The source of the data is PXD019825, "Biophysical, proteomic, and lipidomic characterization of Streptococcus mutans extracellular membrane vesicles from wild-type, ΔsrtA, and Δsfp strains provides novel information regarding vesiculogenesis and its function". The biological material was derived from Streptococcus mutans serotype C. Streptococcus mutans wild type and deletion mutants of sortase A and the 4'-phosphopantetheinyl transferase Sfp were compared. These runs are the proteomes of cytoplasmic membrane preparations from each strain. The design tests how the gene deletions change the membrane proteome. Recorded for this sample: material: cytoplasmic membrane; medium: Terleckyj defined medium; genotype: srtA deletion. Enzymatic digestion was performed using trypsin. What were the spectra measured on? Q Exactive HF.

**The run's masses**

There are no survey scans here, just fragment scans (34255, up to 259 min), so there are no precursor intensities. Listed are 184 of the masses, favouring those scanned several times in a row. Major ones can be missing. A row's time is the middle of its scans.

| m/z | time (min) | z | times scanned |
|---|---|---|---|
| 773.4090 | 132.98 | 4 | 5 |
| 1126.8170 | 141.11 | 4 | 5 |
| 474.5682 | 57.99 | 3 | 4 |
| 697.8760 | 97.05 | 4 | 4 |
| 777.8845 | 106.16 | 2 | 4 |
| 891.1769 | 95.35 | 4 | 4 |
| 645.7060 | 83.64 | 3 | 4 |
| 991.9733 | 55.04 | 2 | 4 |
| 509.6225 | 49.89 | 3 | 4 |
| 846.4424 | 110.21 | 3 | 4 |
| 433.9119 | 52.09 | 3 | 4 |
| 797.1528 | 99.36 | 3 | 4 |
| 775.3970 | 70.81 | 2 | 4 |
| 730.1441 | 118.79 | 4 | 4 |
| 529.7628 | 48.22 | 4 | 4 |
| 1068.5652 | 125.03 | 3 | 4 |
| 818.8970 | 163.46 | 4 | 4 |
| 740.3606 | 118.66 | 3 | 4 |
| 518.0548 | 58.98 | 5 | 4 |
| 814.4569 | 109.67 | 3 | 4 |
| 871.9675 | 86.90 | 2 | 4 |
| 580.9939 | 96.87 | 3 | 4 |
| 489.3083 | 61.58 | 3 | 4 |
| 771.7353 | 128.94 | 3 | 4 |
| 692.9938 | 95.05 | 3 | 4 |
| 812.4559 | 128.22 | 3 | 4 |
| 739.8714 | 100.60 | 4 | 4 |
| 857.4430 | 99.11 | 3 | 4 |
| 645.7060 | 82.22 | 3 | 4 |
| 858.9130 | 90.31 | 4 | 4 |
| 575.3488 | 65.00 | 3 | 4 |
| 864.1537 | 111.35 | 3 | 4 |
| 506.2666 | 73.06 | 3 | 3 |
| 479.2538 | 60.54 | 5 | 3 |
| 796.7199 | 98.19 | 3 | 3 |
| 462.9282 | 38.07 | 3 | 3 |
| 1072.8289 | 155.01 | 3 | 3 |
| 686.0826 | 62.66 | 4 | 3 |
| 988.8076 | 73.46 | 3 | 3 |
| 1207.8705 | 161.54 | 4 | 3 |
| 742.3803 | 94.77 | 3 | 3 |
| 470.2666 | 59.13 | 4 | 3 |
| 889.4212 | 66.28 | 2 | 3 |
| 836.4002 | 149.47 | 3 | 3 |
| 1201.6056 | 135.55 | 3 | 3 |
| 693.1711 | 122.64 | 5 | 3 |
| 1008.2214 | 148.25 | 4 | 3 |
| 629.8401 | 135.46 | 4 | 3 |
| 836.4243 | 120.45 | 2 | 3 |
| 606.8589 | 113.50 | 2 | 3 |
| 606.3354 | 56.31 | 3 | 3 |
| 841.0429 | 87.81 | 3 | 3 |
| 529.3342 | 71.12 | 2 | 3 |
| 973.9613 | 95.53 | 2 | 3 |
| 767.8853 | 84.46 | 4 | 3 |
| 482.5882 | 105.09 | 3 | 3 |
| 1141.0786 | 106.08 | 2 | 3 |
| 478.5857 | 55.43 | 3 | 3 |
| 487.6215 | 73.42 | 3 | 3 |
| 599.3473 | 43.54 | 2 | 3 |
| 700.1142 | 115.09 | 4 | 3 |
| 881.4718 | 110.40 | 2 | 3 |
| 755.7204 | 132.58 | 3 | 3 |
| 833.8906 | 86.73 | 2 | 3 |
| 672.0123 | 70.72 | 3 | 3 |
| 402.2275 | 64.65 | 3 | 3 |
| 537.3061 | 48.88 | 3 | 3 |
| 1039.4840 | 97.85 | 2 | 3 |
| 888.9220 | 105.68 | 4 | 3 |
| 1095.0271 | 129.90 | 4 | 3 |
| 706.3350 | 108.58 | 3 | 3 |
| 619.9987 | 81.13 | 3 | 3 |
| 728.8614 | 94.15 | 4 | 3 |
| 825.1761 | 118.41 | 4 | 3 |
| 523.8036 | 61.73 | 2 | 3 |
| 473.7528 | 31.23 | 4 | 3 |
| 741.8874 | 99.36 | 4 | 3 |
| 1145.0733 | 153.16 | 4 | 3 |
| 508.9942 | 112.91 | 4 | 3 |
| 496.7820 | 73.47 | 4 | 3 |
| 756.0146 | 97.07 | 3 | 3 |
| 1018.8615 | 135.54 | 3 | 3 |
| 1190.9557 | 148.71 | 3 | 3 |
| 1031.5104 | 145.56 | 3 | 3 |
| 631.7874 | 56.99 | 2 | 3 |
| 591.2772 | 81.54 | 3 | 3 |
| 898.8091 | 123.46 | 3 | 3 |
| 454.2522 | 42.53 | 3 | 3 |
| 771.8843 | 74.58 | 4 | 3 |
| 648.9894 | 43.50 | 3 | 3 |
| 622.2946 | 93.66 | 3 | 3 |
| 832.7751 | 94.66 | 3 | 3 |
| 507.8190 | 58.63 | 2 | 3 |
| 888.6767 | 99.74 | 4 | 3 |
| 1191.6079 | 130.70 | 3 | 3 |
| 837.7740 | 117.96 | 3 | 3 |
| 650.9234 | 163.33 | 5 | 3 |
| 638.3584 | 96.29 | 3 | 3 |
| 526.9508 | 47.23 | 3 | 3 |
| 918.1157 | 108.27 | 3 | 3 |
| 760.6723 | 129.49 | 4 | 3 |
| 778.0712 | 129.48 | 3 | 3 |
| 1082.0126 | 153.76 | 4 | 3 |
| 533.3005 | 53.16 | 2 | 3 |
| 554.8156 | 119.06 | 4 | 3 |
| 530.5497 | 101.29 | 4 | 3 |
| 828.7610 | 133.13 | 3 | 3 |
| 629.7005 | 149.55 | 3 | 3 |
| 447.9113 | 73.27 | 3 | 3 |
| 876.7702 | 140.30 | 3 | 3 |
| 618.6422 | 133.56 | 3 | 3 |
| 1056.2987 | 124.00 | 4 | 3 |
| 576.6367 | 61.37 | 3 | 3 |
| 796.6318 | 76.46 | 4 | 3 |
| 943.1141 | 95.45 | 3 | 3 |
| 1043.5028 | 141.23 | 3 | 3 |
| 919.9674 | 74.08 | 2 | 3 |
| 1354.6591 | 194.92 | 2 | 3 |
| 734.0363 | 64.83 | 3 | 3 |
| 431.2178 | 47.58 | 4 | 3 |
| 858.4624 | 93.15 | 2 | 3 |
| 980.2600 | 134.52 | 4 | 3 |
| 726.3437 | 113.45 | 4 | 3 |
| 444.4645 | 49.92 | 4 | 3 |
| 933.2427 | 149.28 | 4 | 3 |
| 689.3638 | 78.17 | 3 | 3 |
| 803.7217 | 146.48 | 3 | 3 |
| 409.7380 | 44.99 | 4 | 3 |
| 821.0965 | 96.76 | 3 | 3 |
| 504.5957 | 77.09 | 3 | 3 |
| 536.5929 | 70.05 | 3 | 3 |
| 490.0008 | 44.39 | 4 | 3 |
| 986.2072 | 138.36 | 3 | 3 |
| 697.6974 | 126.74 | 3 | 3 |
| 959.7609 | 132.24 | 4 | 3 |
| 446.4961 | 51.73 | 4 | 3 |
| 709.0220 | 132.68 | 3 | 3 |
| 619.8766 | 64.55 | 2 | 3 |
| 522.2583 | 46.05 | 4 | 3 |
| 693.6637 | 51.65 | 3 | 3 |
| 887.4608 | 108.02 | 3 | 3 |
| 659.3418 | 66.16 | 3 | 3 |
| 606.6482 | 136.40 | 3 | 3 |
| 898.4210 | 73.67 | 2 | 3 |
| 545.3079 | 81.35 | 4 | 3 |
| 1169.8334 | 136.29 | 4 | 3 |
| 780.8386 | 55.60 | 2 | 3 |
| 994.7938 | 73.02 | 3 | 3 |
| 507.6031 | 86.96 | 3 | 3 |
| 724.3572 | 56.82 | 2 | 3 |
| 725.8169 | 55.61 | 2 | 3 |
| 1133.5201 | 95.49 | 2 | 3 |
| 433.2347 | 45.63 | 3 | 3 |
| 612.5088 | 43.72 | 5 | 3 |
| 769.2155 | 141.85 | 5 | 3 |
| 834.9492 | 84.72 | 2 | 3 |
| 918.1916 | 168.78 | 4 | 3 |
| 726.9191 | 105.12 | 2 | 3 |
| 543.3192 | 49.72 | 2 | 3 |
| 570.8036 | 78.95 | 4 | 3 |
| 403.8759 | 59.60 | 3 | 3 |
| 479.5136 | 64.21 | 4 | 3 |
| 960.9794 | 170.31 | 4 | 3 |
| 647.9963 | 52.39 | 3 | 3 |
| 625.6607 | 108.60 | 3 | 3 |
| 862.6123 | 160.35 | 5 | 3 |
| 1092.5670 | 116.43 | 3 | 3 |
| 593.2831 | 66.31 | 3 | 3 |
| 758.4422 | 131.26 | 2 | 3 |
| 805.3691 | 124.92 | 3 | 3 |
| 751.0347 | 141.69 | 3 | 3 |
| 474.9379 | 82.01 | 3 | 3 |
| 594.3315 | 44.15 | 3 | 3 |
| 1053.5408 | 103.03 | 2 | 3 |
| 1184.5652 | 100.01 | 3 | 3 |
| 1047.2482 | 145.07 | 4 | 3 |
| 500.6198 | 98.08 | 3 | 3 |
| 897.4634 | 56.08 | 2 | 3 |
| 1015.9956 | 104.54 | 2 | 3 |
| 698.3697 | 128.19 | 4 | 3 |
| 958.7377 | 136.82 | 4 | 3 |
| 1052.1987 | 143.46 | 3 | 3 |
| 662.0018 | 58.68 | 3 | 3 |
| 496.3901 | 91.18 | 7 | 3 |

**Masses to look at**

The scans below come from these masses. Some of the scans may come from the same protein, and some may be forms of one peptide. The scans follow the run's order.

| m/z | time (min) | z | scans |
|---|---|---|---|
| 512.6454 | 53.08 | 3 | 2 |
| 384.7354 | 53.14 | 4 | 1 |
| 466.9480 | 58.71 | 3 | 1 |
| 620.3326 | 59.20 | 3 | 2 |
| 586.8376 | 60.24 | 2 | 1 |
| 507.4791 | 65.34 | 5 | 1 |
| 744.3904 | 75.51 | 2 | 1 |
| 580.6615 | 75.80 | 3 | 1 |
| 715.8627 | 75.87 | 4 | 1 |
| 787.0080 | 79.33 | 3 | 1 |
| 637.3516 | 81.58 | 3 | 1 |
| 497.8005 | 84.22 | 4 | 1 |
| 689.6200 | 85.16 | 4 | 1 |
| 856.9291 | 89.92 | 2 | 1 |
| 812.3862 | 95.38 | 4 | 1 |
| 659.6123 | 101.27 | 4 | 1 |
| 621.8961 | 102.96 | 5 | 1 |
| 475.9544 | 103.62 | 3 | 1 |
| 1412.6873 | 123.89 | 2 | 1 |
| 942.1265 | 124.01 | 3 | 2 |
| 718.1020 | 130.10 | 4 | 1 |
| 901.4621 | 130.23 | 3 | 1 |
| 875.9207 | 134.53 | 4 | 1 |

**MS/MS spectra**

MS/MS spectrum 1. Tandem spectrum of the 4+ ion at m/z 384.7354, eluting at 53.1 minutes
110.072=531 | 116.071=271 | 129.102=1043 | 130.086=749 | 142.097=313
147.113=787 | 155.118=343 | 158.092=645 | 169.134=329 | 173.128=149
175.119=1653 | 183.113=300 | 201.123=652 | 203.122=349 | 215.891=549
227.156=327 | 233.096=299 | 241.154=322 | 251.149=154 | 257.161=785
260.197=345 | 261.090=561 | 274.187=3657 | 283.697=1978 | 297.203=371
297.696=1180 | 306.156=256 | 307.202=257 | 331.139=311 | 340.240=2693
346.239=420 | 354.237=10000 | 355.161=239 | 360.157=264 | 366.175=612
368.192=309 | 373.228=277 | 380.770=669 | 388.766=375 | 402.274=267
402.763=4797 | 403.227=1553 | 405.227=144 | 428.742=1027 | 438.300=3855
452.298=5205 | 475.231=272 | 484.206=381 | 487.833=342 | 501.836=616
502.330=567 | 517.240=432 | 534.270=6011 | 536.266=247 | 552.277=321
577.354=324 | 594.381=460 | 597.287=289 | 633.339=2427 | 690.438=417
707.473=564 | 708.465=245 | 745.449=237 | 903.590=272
Explained peaks:
y1	175.119
y2	274.187
y3	403.227
y4	534.270
y5	633.339
b4 2+	241.154
b5	594.381
b5 2+	297.696
b6	707.473
b6 2+	354.237
b7 2+	402.763
b8	903.590
b8 2+	452.298
b9 2+	501.836
y1-NH3	158.092
y2-NH3	257.161
y4-NH3	517.240
b5-NH3	577.354
b6-NH3	690.438
int. ME-CO	233.096
int. ME	261.090
int. VME	360.157
First choice: RRPAILPVVMEVR, confident
From: Ribonuclease J (rnj, A0AAX1K353)

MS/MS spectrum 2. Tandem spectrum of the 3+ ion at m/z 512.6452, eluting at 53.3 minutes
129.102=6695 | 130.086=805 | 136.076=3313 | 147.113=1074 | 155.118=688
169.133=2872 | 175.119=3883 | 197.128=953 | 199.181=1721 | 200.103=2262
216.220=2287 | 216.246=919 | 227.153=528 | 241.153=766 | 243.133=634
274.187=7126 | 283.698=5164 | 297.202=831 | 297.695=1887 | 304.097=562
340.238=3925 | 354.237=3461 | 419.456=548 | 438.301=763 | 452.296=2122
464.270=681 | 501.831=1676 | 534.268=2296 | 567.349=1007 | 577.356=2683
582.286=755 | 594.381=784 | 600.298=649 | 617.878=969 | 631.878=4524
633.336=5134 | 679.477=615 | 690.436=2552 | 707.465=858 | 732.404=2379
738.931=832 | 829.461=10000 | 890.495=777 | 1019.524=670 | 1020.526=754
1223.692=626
Same neutral mass as scan 1, in a different charge state and at about the same time. The peaks in common include that scan's b6, b6 2+, b8 2+, b9 2+, y1, y2, y4 and y5.
Explained peaks:
y1	175.119
y2	274.187
y4	534.268
y5	633.336
y6	732.404
y7	829.461
b4 2+	241.153
b5	594.381
b5 2+	297.695
b6	707.465
b6 2+	354.237
b8 2+	452.296
b9 2+	501.831
b10 2+	567.349
b11 2+	631.878
b4-NH3	464.270
b5-NH3	577.356
b6-NH3	690.436
int. PV-CO	169.133
int. PV	197.128
First choice: RRPAILPVVMEVR, confident
From: Ribonuclease J (rnj, A0AAX1K353)

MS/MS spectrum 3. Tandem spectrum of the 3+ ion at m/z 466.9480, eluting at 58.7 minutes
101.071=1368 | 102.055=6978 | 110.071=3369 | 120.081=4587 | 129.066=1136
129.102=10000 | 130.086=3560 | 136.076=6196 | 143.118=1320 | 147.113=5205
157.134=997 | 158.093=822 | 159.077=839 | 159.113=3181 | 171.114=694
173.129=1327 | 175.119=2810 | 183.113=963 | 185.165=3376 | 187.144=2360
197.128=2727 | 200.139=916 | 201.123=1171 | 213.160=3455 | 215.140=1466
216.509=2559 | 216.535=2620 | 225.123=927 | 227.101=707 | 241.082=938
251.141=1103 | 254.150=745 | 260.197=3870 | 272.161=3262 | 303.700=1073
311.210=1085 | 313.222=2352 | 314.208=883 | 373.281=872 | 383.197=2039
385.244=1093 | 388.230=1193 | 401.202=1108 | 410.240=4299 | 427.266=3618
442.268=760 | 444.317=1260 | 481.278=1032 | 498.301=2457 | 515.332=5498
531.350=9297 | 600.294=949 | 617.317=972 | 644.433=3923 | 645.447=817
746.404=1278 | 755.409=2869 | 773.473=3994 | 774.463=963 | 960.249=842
Explained peaks: no ion series assigned
First choice: no peptide assigned

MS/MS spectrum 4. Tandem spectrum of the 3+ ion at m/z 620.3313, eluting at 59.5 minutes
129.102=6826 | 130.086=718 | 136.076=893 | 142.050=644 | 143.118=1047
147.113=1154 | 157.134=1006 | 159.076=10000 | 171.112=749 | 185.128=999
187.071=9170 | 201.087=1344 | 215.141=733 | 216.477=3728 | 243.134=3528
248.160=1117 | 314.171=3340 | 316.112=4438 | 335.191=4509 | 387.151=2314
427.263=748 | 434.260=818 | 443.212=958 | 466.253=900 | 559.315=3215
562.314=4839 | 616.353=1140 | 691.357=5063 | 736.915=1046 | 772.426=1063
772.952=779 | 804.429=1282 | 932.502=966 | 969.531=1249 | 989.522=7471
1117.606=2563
Explained peaks:
y1	147.113
y2	248.160
y3	335.191
y4	434.260
y6	562.314
y7	691.357
y10	932.502
y11	989.522
y12	1117.606
y12 2+	559.315
y15 2+	736.915
y16 2+	772.426
b2	187.071
b3	316.112
b4	387.151
y1-H2O	129.102
y1-NH3	130.086
a2	159.076
int. AV-CO	143.118
int. AL-CO	157.134
int. AV	171.112
int. AL	185.128
int. AE	201.087
int. LE	243.134
int. EAL	314.171
int. EALE	443.212
First choice: DAEALEIKGGAIEGAVSTK, confident
From: Large ribosomal subunit protein uL10 (rplJ, Q8DUH2)

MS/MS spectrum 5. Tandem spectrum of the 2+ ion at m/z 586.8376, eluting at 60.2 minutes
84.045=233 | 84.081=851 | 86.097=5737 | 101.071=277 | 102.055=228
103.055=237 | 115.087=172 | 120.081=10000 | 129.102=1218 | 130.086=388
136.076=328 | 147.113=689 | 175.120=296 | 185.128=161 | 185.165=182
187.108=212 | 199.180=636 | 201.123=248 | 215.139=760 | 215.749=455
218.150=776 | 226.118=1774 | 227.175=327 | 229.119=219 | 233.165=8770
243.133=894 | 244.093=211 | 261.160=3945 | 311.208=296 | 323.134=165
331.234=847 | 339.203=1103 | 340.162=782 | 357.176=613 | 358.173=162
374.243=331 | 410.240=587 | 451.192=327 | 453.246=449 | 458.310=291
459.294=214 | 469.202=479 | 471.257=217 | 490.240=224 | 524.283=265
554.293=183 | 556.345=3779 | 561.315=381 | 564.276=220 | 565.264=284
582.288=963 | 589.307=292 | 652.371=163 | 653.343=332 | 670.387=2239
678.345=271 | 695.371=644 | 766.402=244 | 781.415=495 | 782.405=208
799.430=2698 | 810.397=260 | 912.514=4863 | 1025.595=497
Explained peaks:
y1	147.113
y2	218.150
y3	331.234
y4	459.294
y5	556.345
y6	670.387
y7	799.430
y8	912.514
y9	1025.595
b2	261.160
b3	374.243
y1-H2O	129.102
y1-NH3	130.086
y2-NH3	201.123
y7-H2O	781.415
y7-NH3	782.405
a2	233.165
int. IA	185.128
int. LL-CO	199.180
int. LE-CO	215.139
int. PQ	226.118
int. LL	227.175
int. LE	243.133
int. EN	244.093
int. PQI	339.203
int. NPQ	340.162
int. LEN	357.176
int. PQIA	410.240
int. NPQI	453.246
int. ENPQ	469.202
Imm-E-H2O	84.045
Imm-K-NH3	84.081
Imm-L/I	86.097
Imm-Q	101.071
Imm-E	102.055
Imm-F	120.081
First choice: FLLENPQIAK, confident
From: DNA gyrase subunit B (gyrB, A0AAX1K3A2)

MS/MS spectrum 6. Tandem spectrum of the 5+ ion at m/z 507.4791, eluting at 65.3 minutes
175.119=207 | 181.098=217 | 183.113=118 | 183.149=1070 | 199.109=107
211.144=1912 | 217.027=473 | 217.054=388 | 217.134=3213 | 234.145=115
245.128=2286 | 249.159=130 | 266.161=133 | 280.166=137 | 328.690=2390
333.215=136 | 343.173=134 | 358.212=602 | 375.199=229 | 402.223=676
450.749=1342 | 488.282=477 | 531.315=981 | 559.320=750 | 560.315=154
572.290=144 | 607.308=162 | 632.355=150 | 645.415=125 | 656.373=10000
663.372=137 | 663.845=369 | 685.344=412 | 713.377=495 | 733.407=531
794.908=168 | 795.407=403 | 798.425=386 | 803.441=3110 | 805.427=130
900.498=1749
Explained peaks:
y2	234.145
y3	333.215
y5	531.315
y5 2+	266.161
y6	632.355
y7	733.407
b5	685.344
b5 2+	343.173
b6	798.425
b10 2+	607.308
b11 2+	663.845
b12 2+	713.377
b13 2+	794.908
First choice: HRYVEIKDGDLVYIVTTPTVSK, fairly confident
From: Ribonuclease J (rnj, A0AAX1K353)
Further peaks fit a co-eluting peptide: IPFPALAER (2+), giving y1 175.119, b2 211.144, b3 358.212, y3 375.199, y4 488.282, y5 559.320, y6 656.373, y7 803.441, y8 900.498

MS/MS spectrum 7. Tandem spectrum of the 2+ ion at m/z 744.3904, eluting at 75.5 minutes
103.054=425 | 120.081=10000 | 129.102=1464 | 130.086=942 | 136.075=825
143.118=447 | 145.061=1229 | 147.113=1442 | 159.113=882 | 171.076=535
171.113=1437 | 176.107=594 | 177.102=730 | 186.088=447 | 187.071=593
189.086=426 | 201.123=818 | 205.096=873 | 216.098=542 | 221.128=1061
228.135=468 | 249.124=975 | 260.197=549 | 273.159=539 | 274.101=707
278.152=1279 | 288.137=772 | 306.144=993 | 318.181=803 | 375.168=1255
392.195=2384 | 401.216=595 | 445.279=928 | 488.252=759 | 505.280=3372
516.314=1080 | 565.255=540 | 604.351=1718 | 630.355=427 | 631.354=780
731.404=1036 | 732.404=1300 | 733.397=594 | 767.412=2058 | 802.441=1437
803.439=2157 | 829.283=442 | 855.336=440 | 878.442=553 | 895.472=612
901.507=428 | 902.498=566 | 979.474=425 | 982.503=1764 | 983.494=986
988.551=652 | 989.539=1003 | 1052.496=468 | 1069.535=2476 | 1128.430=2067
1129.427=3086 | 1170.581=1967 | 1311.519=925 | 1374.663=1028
Explained peaks:
y1	147.113
y7 2+	392.195
y9	983.494
b4	505.280
b7	802.441
b8	901.507
y1-H2O	129.102
y1-NH3	130.086
y8-H2O	878.442
b4-NH3	488.252
First choice: M[Oxidation]KKTSLPVGMHDK, doubtful
From: ATP phosphoribosyltransferase regulatory subunit (hisZ, Q8DTQ5), if the peptide is right

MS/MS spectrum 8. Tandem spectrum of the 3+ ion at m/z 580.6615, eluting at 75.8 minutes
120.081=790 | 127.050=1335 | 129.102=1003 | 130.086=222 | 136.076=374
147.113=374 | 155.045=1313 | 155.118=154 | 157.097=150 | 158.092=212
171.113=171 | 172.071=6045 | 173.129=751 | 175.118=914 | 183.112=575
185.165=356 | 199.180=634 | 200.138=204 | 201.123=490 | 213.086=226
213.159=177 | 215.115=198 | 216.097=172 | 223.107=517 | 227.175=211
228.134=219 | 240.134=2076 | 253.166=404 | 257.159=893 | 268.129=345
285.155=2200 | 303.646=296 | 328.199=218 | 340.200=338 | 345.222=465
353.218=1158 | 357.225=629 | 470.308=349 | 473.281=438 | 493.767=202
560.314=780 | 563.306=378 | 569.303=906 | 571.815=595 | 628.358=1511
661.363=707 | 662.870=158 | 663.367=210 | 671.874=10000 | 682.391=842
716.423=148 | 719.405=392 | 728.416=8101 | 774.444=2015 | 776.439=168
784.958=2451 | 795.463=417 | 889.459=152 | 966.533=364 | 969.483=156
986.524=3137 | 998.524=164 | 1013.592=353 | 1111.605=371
Explained peaks:
y1	175.118
y3	345.222
y4	473.281
y5	560.314
y6	661.363
y7	774.444
y9	986.524
y9 2+	493.767
y10 2+	571.815
y11 2+	628.358
y12 2+	671.874
y13 2+	728.416
y14 2+	784.958
b2	172.071
b3	285.155
b9	966.533
y1-NH3	158.092
y2-NH3	215.115
y3-NH3	328.199
y10-NH3 2+	563.306
y12-H2O 2+	662.870
y12-NH3 2+	663.367
y13-H2O 2+	719.405
y14-NH3 2+	776.439
b2-NH3	155.045
b3-NH3	268.129
a3	257.159
int. IG	171.113
int. LS-CO	173.129
int. LS-H2O	183.112
int. LL-CO	199.180
int. NL-CO	200.138
int. LS	201.123
int. PD	213.086
int. SQ	216.097
int. LL	227.175
int. NL	228.134
int. SLR	357.225
int. LSLR	470.308
First choice: GNLLSLRPDITSQIGR, confident
From: ATP phosphoribosyltransferase regulatory subunit (hisZ, Q8DTQ5)

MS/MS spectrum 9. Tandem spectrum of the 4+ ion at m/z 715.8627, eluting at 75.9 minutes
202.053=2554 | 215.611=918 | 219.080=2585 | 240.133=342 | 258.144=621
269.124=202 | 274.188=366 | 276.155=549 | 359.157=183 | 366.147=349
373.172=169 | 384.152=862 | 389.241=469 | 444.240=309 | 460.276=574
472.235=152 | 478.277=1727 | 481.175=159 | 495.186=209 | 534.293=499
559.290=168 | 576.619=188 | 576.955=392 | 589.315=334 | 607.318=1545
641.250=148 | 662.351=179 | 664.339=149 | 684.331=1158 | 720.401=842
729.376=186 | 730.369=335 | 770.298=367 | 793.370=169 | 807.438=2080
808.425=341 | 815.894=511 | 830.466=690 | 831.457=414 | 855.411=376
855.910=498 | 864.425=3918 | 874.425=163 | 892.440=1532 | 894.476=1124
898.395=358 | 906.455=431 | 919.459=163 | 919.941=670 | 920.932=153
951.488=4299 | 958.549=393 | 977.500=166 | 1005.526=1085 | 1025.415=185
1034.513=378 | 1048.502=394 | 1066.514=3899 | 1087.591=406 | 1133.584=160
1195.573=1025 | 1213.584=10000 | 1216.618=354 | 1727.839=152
Explained peaks:
y2	276.155
y3	389.241
y4	460.276
y5	589.315
y7	830.466
y8	958.549
y9	1087.591
y10	1216.618
y12 2+	730.369
y14 2+	815.894
y15	1727.839
y15 2+	864.425
y15 3+	576.619
y18 2+	1066.514
b4	359.157
b5	472.235
b7	729.376
b8	892.440
b9	1005.526
b10	1133.584
y2-H2O	258.144
y11-NH3 2+	664.339
y15-H2O 2+	855.411
y15-NH3 2+	855.910
y16-H2O 2+	919.459
y16-NH3 2+	919.941
b8-H2O	874.425
b11-NH3 2+	607.318
int. PGN	269.124
int. GSDI	373.172
int. PGND	384.152
int. IKEY	534.293
int. PGNDQE	641.250
First choice: VGSDIKEYIQPGNDQEEKLQEALEK, confident
From: DNA gyrase subunit B (gyrB, A0AAX1K3A2)
Further peaks fit a co-eluting peptide: AM[Oxidation]FDGSSIEGFVR (2+), giving b2 219.080, y2 274.188, b3 366.147, y4 478.277, b4 481.175, y6 720.401, y7 807.438, y9 951.488, y11 1213.584

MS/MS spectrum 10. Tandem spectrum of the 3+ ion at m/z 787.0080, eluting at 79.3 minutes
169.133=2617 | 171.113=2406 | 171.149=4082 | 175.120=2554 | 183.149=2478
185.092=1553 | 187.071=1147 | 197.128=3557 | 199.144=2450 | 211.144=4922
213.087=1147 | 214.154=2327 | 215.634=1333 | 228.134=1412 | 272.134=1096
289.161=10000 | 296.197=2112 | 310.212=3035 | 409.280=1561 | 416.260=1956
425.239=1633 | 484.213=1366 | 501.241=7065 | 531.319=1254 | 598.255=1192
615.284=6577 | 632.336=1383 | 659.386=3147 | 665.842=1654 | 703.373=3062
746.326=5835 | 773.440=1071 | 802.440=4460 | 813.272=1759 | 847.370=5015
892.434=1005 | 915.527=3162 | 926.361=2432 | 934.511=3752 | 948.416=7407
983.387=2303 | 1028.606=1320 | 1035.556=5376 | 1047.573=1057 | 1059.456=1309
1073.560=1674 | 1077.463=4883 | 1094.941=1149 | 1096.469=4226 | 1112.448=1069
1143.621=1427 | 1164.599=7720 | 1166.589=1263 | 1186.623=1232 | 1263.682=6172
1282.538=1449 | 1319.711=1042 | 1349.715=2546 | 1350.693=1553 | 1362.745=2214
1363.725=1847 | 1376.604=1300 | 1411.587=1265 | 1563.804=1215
Explained peaks:
y1	175.120
y2	289.161
y4	501.241
y5	615.284
y6	746.326
y7	847.370
y8	948.416
y9	1077.463
y11	1376.604
y18 2+	1094.941
b2	171.113
b3	228.134
b9	983.387
b10	1096.469
b11	1282.538
b12	1411.587
y2-NH3	272.134
y4-NH3	484.213
y5-NH3	598.255
y9-H2O	1059.456
First choice: GLGEMDDHQLWETTMNPDNR, confident
From: DNA gyrase subunit B (gyrB, A0AAX1K3A2)
Further peaks fit a co-eluting peptide: LPVVETFQGAGIVSR (2+), giving b2 211.144, b3 310.212, b4 409.280, y7 659.386, y9 934.511, y10 1035.556, y11 1164.599

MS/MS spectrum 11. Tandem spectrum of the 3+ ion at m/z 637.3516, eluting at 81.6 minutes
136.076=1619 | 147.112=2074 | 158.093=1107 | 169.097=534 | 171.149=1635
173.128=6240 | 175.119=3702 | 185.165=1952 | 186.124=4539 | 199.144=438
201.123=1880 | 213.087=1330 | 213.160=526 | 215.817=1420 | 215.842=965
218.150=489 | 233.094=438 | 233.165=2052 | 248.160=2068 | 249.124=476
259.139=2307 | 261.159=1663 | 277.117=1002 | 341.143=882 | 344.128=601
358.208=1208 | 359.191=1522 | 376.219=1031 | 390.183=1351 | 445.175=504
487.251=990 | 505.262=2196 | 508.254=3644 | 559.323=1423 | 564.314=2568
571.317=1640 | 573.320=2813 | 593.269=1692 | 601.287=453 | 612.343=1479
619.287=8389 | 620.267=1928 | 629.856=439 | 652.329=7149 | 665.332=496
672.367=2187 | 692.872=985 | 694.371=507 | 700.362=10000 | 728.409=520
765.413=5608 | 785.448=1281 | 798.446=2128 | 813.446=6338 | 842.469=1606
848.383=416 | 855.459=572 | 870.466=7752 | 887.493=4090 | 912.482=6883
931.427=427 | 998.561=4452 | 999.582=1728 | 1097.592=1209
Explained peaks:
y1	147.112
y2	248.160
y3	376.219
y4	505.262
y5	652.329
y6	765.413
y7	912.482
y9	1097.592
y14 2+	855.459
b2	201.123
b5	571.317
b6	700.362
b7	813.446
b8	870.466
b9	998.561
b10 2+	573.320
b11 2+	629.856
y3-H2O	358.208
y3-NH3	359.191
y4-H2O	487.251
b10-H2O 2+	564.314
a2	173.128
a6	672.367
a7	785.448
a8	842.469
int. IV-CO	185.165
int. GK	186.124
int. IV	213.160
int. FL-CO	233.165
int. FE-CO	249.124
int. FL	261.159
int. FE	277.117
First choice: SIVRDEIGKFLFEQTK, confident
From: Ribonuclease J (rnj, A0AAX1K353)

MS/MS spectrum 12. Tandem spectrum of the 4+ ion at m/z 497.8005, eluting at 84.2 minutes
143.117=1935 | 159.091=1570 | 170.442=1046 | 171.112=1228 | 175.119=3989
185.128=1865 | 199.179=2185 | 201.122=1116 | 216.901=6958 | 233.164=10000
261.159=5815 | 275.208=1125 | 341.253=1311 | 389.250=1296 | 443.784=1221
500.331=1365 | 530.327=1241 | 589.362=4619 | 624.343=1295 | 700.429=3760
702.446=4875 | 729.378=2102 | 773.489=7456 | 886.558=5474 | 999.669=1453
Explained peaks:
y2	275.208
y3	389.250
y5	589.362
y6	702.446
y7	773.489
y8	886.558
y8 2+	443.784
y9	999.669
y9 2+	500.331
b3	341.253
b7	729.378
int. GI-CO	143.117
int. GI	171.112
int. IA	185.128
int. LS	201.122
int. IF-CO	233.164
int. IF	261.159
First choice: KVLSEDGIFIIALTVNKK, confident
From: Ribonuclease J (rnj, A0AAX1K353)

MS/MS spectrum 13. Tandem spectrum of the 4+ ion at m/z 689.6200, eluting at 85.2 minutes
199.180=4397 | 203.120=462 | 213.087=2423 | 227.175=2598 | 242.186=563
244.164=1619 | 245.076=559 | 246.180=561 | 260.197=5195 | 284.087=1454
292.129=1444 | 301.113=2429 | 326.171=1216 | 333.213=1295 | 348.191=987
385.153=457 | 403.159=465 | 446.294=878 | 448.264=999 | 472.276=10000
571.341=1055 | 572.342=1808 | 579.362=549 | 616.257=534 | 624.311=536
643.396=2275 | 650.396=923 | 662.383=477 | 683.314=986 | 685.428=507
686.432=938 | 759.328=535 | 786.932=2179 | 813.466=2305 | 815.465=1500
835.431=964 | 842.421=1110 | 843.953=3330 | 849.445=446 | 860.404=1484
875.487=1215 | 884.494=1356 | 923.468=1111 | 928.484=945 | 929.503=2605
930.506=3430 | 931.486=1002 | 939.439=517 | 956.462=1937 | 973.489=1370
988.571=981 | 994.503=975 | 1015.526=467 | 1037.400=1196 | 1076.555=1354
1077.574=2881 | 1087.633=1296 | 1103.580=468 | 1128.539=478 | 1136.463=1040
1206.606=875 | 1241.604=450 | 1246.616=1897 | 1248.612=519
Explained peaks:
y2	246.180
y3	333.213
y4	446.294
y12 2+	643.396
y15 2+	786.932
y16 2+	843.953
b2	227.175
b7	842.421
b8	956.462
y16-NH3 2+	835.431
b8-NH3	939.439
a2	199.180
First choice: ILKENEDNLNGDDVREGLTAIISVK, fairly confident
From: DNA gyrase subunit B (gyrB, A0AAX1K3A2)
Further peaks fit a co-eluting peptide: GNEFDELVPDIK (2+), giving y2 260.197, b3 301.113, y4 472.276, y5 571.341, y7 813.466

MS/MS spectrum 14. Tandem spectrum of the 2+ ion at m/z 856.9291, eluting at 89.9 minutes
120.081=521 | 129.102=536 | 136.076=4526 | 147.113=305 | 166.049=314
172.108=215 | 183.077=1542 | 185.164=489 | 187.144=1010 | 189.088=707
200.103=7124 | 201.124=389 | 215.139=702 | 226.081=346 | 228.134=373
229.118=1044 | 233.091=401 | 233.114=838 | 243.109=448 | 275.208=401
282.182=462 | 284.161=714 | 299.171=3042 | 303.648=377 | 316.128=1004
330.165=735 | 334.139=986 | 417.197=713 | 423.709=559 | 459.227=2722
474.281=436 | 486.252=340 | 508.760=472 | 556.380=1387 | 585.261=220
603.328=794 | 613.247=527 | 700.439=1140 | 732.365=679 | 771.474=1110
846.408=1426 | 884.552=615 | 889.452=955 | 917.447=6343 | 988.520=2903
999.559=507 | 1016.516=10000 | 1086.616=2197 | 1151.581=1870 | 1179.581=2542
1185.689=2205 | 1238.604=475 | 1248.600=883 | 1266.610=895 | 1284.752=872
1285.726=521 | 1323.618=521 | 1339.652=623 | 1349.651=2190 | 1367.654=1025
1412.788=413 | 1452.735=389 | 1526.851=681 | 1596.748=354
Explained peaks:
y2	233.114
b4	474.281
b5	603.328
b6	732.365
b7	846.408
b7 2+	423.709
b8	917.447
b8 2+	459.227
b9	1016.516
b9 2+	508.760
b10	1179.581
b11	1266.610
b12	1367.654
b11-H2O	1248.600
b12-H2O	1349.651
a8	889.452
a9	988.520
a10	1151.581
int. TL-CO	187.144
int. ST	189.088
int. LD-CO	201.124
int. TL	215.139
int. LD	229.118
int. TLD	330.165
int. STLD	417.197
Imm-F	120.081
Imm-Y	136.076
First choice: RGFIEENAVYSTLDV, confident
From: DNA gyrase subunit B (gyrB, A0AAX1K3A2)
Further peaks fit a co-eluting peptide: AQVIGETDNLNQVVSDIAGSPAIKK (3+), giving y1 147.113, b2 200.103, y2 275.208, b3 299.171, y5 556.380, y7 700.439, y8 771.474, y9 884.552, y11 1086.616, y12 1185.689, y13 1284.752, y15 1526.851

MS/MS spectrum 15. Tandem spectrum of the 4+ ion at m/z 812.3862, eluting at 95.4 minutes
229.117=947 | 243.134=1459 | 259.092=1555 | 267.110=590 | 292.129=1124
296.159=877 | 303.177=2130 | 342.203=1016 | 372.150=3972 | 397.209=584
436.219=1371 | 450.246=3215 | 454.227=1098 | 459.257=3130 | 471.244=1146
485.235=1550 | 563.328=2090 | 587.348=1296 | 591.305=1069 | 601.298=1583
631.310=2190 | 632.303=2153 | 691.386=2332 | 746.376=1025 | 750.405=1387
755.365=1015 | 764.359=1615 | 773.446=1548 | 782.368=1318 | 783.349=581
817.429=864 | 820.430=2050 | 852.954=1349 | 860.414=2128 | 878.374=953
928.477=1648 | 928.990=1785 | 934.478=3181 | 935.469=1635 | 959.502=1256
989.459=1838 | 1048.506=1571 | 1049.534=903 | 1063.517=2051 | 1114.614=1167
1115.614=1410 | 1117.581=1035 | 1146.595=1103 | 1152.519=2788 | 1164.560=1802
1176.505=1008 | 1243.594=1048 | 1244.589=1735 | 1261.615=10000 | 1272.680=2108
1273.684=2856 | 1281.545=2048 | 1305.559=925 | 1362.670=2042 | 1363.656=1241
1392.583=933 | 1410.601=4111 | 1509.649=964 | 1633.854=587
Explained peaks: no ion series assigned
First choice: not identified

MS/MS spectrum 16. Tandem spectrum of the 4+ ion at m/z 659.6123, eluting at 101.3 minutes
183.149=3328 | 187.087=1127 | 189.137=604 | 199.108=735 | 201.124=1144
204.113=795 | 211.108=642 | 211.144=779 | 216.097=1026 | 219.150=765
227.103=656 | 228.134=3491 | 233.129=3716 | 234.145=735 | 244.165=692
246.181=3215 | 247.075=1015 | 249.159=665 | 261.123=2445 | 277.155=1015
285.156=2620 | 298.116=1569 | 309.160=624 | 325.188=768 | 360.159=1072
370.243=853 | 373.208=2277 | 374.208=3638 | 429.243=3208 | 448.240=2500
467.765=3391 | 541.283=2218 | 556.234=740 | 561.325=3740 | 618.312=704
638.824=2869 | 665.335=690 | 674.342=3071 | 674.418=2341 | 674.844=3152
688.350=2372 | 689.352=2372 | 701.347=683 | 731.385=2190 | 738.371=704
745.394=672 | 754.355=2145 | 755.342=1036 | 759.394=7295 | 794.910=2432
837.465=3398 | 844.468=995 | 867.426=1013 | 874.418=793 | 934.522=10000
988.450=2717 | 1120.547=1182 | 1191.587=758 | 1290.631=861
Explained peaks:
y2	246.181
y4	448.240
y5	561.325
y7	837.465
y8	934.522
y8 2+	467.765
b2	228.134
b3	285.156
b12 2+	638.824
b13 2+	674.342
b15 2+	759.394
b16 2+	794.910
b2-NH3	211.108
b13-H2O 2+	665.335
int. LP-CO	183.149
int. LS	201.124
int. LP	211.144
int. PY-CO	233.129
int. YL-CO	249.159
int. PY	261.123
int. YL	277.155
int. LPY	374.208
int. PYLLSD	689.352
b13 2+ M+1	674.844
First choice: VQGIFLTHGHADAIGALPYLLSDVK, confident
From: Ribonuclease J (rnj, A0AAX1K353)

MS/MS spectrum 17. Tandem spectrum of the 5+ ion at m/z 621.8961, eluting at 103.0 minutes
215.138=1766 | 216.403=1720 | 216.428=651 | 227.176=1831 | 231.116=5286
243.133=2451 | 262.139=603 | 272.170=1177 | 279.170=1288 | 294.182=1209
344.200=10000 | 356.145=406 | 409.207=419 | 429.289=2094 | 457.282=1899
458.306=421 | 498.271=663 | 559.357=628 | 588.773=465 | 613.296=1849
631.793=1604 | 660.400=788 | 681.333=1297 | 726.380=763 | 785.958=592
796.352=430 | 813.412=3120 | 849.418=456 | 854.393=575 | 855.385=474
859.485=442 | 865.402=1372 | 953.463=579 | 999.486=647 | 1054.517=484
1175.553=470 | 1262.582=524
Explained peaks:
y2	262.139
y3	409.207
y9	1175.553
y10	1262.582
y10 2+	631.793
y11 2+	681.333
y13 2+	796.352
y21 3+	855.385
b2	243.133
a2	215.138
First choice: IETPTLEHFEVFADDVSSEHYHLFDK, fairly confident
From: ATP phosphoribosyltransferase regulatory subunit (hisZ, Q8DTQ5)
Further peaks fit a co-eluting peptide: AFKPEEYWSIDGFFK (3+), giving y2 294.182, y4 498.271, y5 613.296, y6 726.380, y7 813.412, b7 865.402, y8 999.486

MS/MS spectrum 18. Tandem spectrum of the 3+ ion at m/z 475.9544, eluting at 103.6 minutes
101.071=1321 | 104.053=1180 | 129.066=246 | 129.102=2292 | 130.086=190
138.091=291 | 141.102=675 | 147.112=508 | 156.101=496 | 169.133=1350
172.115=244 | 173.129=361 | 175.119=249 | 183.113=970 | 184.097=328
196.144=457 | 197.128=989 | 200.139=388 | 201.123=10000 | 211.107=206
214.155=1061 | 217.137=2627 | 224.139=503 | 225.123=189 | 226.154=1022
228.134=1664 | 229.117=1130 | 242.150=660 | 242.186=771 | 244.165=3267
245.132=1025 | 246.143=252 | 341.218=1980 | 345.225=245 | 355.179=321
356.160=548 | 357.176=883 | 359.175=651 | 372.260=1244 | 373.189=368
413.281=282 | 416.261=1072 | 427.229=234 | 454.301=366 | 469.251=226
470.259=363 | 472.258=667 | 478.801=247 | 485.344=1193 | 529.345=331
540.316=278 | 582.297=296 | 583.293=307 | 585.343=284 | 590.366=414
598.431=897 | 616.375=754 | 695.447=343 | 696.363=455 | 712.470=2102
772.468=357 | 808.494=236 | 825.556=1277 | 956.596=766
Explained peaks:
y1	147.112
y2	244.165
y3	372.260
y4	485.344
y5	598.431
y6	712.470
y7	825.556
y7 2+	413.281
y8	956.596
y8 2+	478.801
b2	229.117
b3	357.176
b4	470.259
y1-H2O	129.102
y1-NH3	130.086
y2-H2O	226.154
y6-NH3	695.447
b2-H2O	211.107
b5-H2O	583.293
a2	201.123
int. IN-CO	200.139
int. LM-CO	217.137
int. IN	228.134
int. LK	242.186
int. LM	245.132
int. INL	341.218
int. MIN	359.175
int. QLM	373.189
int. INLL	454.301
int. LMIN	472.258
Imm-Q	101.071
Imm-M	104.053
First choice: DLQLMINLLKPK, confident
From: Ribonuclease J (rnj, A0AAX1K353)
Further peaks fit a co-eluting peptide: LGANAILGVSIAVAR (3+), giving y1 175.119, b3 242.150, y3 345.225, y4 416.261, b5 427.229, y5 529.345, b6 540.316, y6 616.375, y8 772.468

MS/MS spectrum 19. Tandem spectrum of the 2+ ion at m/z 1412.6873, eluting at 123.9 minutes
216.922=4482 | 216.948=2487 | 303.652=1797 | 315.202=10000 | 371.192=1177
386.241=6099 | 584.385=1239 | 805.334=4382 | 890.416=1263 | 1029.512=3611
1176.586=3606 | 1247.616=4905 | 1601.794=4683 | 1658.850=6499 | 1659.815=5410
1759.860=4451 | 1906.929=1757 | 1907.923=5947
Explained peaks:
y3	315.202
y4	386.241
y6	584.385
y10	1029.512
y11	1176.586
y12	1247.616
y16	1601.794
y17	1658.850
y18	1759.860
y19	1906.929
b4	371.192
b8	805.334
First choice: AGLEGFDDIFTGPSAVAFSNEDVVAPAK, fairly confident
From: Large ribosomal subunit protein uL10 (rplJ, Q8DUH2)

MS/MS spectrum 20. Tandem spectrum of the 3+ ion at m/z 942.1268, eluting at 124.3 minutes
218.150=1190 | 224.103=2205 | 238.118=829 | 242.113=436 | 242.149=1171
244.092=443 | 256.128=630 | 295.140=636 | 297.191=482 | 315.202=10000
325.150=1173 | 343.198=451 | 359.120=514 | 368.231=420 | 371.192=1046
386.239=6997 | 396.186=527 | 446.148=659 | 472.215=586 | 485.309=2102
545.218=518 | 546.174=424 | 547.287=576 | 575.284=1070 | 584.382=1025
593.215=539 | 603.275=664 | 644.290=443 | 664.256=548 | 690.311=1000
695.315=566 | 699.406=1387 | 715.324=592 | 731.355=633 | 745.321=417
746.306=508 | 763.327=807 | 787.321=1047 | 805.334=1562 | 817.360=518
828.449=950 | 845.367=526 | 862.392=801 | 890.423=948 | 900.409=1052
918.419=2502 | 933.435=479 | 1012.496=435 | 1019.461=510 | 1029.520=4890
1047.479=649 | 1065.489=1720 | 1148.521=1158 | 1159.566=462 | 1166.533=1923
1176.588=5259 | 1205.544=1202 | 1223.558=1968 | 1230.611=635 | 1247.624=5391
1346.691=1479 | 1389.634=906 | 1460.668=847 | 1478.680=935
Same neutral mass as scan 19, at another charge and at about the same time. Shared peaks include scan 19's b4, b8, y3, y4, y6, y10, y11 and y12.
Explained peaks:
y2	218.150
y3	315.202
y4	386.239
y5	485.309
y6	584.382
y7	699.406
y8	828.449
y10	1029.520
y11	1176.588
y12	1247.624
y13	1346.691
b3	242.149
b4	371.192
b6	575.284
b7	690.311
b8	805.334
b9	918.419
b10	1065.489
b11	1166.533
b12	1223.558
b15	1478.680
y3-H2O	297.191
y4-H2O	368.231
y10-NH3	1012.496
y11-NH3	1159.566
b8-H2O	787.321
b9-H2O	900.409
b10-H2O	1047.479
b11-H2O	1148.521
b12-H2O	1205.544
b14-H2O	1389.634
b15-H2O	1460.668
a4	343.198
a6	547.287
a9	890.423
int. GPS-H2O	224.103
int. TGP-H2O	238.118
int. GPS	242.113
int. NE	244.092
int. TGP	256.128
int. NED	359.120
int. SNED	446.148
First choice: AGLEGFDDIFTGPSAVAFSNEDVVAPAK, confident
From: Large ribosomal subunit protein uL10 (rplJ, Q8DUH2)

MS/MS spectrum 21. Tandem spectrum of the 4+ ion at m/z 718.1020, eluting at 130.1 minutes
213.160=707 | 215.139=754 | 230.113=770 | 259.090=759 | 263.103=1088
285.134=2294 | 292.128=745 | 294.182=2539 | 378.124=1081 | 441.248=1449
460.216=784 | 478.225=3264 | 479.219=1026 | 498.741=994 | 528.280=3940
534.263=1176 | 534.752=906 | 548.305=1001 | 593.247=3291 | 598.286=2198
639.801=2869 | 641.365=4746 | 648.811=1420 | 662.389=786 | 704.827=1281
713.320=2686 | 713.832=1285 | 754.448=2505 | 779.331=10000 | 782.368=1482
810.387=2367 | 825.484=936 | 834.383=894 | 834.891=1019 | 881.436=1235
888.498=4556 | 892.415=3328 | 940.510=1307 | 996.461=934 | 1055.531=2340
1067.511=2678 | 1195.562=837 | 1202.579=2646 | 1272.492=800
Explained peaks:
y2	294.182
y3	441.248
y4	528.280
y5	641.365
y6	754.448
y7	825.484
y8	940.510
y9	1055.531
b2	285.134
b6	782.368
b7	881.436
b8	996.461
b8 2+	498.741
b9	1067.511
b9 2+	534.263
b10	1195.562
b10 2+	598.286
b11 2+	648.811
b12 2+	713.320
b14 2+	834.383
b21 3+	810.387
b11-H2O 2+	639.801
b12-NH3 2+	704.827
prec-NH3 4+	713.832
int. QT	230.113
int. FD	263.103
b14 2+ M+1	834.891
First choice: FHNFHVVDAQTEIEFDDAIISFFK, confident
From: Ribonuclease J (rnj, A0AAX1K353)

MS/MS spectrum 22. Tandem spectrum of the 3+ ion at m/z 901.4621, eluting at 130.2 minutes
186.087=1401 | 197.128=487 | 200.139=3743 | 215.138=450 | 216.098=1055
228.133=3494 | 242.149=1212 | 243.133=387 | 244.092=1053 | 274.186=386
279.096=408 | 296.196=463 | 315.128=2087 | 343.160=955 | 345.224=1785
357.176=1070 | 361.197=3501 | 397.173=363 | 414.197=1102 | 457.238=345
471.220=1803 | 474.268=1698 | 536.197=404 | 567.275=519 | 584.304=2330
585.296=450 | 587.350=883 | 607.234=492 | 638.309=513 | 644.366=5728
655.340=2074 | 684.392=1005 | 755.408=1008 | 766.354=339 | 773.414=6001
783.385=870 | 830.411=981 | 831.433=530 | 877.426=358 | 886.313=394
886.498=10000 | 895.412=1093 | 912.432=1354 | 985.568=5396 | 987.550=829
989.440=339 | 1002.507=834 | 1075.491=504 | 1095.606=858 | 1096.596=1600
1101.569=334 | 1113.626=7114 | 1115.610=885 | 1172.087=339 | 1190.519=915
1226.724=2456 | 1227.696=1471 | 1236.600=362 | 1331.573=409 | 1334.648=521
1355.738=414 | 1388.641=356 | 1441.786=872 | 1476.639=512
Explained peaks:
y2	274.186
y3	345.224
y4	474.268
y5	587.350
y6	644.366
y7	773.414
y8	886.498
y9	985.568
y10	1113.626
y11	1226.724
y13	1441.786
b2	228.133
b3	343.160
b4	471.220
b5	584.304
b6	655.340
b7	783.385
b8	912.432
b9	1075.491
b10	1190.519
b13	1476.639
y4-NH3	457.238
y7-H2O	755.408
y10-H2O	1095.606
y10-NH3	1096.596
y21-NH3 2+	1172.087
b5-NH3	567.275
b6-NH3	638.309
b8-NH3	895.412
b12-NH3	1331.573
a2	200.139
int. LE-CO	215.138
int. SQ	216.098
int. QL	242.149
int. LE	243.133
int. DQ	244.092
int. YD	279.096
int. LDQ	357.176
int. QEYD	536.197
First choice: NLDQLAQEYDASQIQVLEGLEAVR, confident
From: DNA gyrase subunit B (gyrB, A0AAX1K3A2)

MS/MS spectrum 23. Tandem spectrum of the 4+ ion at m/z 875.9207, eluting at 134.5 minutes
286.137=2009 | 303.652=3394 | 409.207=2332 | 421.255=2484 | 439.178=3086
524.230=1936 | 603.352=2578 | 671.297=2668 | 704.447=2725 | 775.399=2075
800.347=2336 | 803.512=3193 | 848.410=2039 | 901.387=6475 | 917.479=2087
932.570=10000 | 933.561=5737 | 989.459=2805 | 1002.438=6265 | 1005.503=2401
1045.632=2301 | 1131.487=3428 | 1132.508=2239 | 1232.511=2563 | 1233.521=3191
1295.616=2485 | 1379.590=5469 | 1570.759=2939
Explained peaks:
y3	409.207
y4	524.230
y5	671.297
y6	800.347
y7	901.387
y8	1002.438
y9	1131.487
y10	1232.511
y11	1379.590
int. IGD	286.137
int. PDPE	439.178
y10 M+1	1233.521
First choice: VIGDTDITGTIVHFTPDPEIFTETTEFDFDK, fairly confident
From: DNA gyrase subunit B (gyrB, A0AAX1K3A2)

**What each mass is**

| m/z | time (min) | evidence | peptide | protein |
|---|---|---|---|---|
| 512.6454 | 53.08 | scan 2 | RRPAILPVVMEVR | rnj |
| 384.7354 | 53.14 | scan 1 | RRPAILPVVMEVR | rnj |
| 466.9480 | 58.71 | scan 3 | unlabelled | - |
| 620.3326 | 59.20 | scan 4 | DAEALEIKGGAIEGAVSTK | rplJ |
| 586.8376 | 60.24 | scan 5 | FLLENPQIAK | gyrB |
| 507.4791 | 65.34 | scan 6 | HRYVEIKDGDLVYIVTTPTVSK | rnj |
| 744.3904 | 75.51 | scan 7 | M[Oxidation]KKTSLPVGMHDK (only a guess) | hisZ, if the peptide is right |
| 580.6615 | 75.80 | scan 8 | GNLLSLRPDITSQIGR | hisZ |
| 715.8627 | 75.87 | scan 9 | VGSDIKEYIQPGNDQEEKLQEALEK | gyrB |
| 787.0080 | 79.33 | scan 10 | GLGEMDDHQLWETTMNPDNR | gyrB |
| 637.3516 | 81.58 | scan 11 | SIVRDEIGKFLFEQTK | rnj |
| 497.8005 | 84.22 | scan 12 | KVLSEDGIFIIALTVNKK | rnj |
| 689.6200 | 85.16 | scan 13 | ILKENEDNLNGDDVREGLTAIISVK | gyrB |
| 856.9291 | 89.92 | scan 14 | RGFIEENAVYSTLDV | gyrB |
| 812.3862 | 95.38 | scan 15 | unlabelled | - |
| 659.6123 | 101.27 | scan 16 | VQGIFLTHGHADAIGALPYLLSDVK | rnj |
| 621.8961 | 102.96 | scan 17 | IETPTLEHFEVFADDVSSEHYHLFDK | hisZ |
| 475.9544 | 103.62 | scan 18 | DLQLMINLLKPK | rnj |
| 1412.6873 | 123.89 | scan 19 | AGLEGFDDIFTGPSAVAFSNEDVVAPAK | rplJ |
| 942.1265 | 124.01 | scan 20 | AGLEGFDDIFTGPSAVAFSNEDVVAPAK | rplJ |
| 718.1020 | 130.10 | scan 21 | FHNFHVVDAQTEIEFDDAIISFFK | rnj |
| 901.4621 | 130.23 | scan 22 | NLDQLAQEYDASQIQVLEGLEAVR | gyrB |
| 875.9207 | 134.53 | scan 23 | VIGDTDITGTIVHFTPDPEIFTETTEFDFDK | gyrB |

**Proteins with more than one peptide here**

- Scans 1, 2, 6, 11, 12, 16, 18 and 21: 7 peptides of Ribonuclease J (rnj, A0AAX1K353). These scans cover residues 62-86, 112-135, 314-335, 370-381, 457-474 and 526-554 of its 554 residues.
- Scans 4, 19 and 20: 2 peptides of Large ribosomal subunit protein uL10 (rplJ, Q8DUH2). These scans cover residues 68-95 and 103-121 of its 167 residues.
- Scans 5, 9, 10, 13, 14, 22 and 23: 7 peptides of DNA gyrase subunit B (gyrB, A0AAX1K3A2). These scans cover residues 7-30, 165-195, 313-337, 371-380, 549-573, 588-607 and 636-650 of its 650 residues.
- Scans 8 and 17: 2 peptides of ATP phosphoribosyltransferase regulatory subunit (hisZ, Q8DTQ5). These scans cover residues 40-65 and 67-82 of its 320 residues. Scan 7 may belong here too.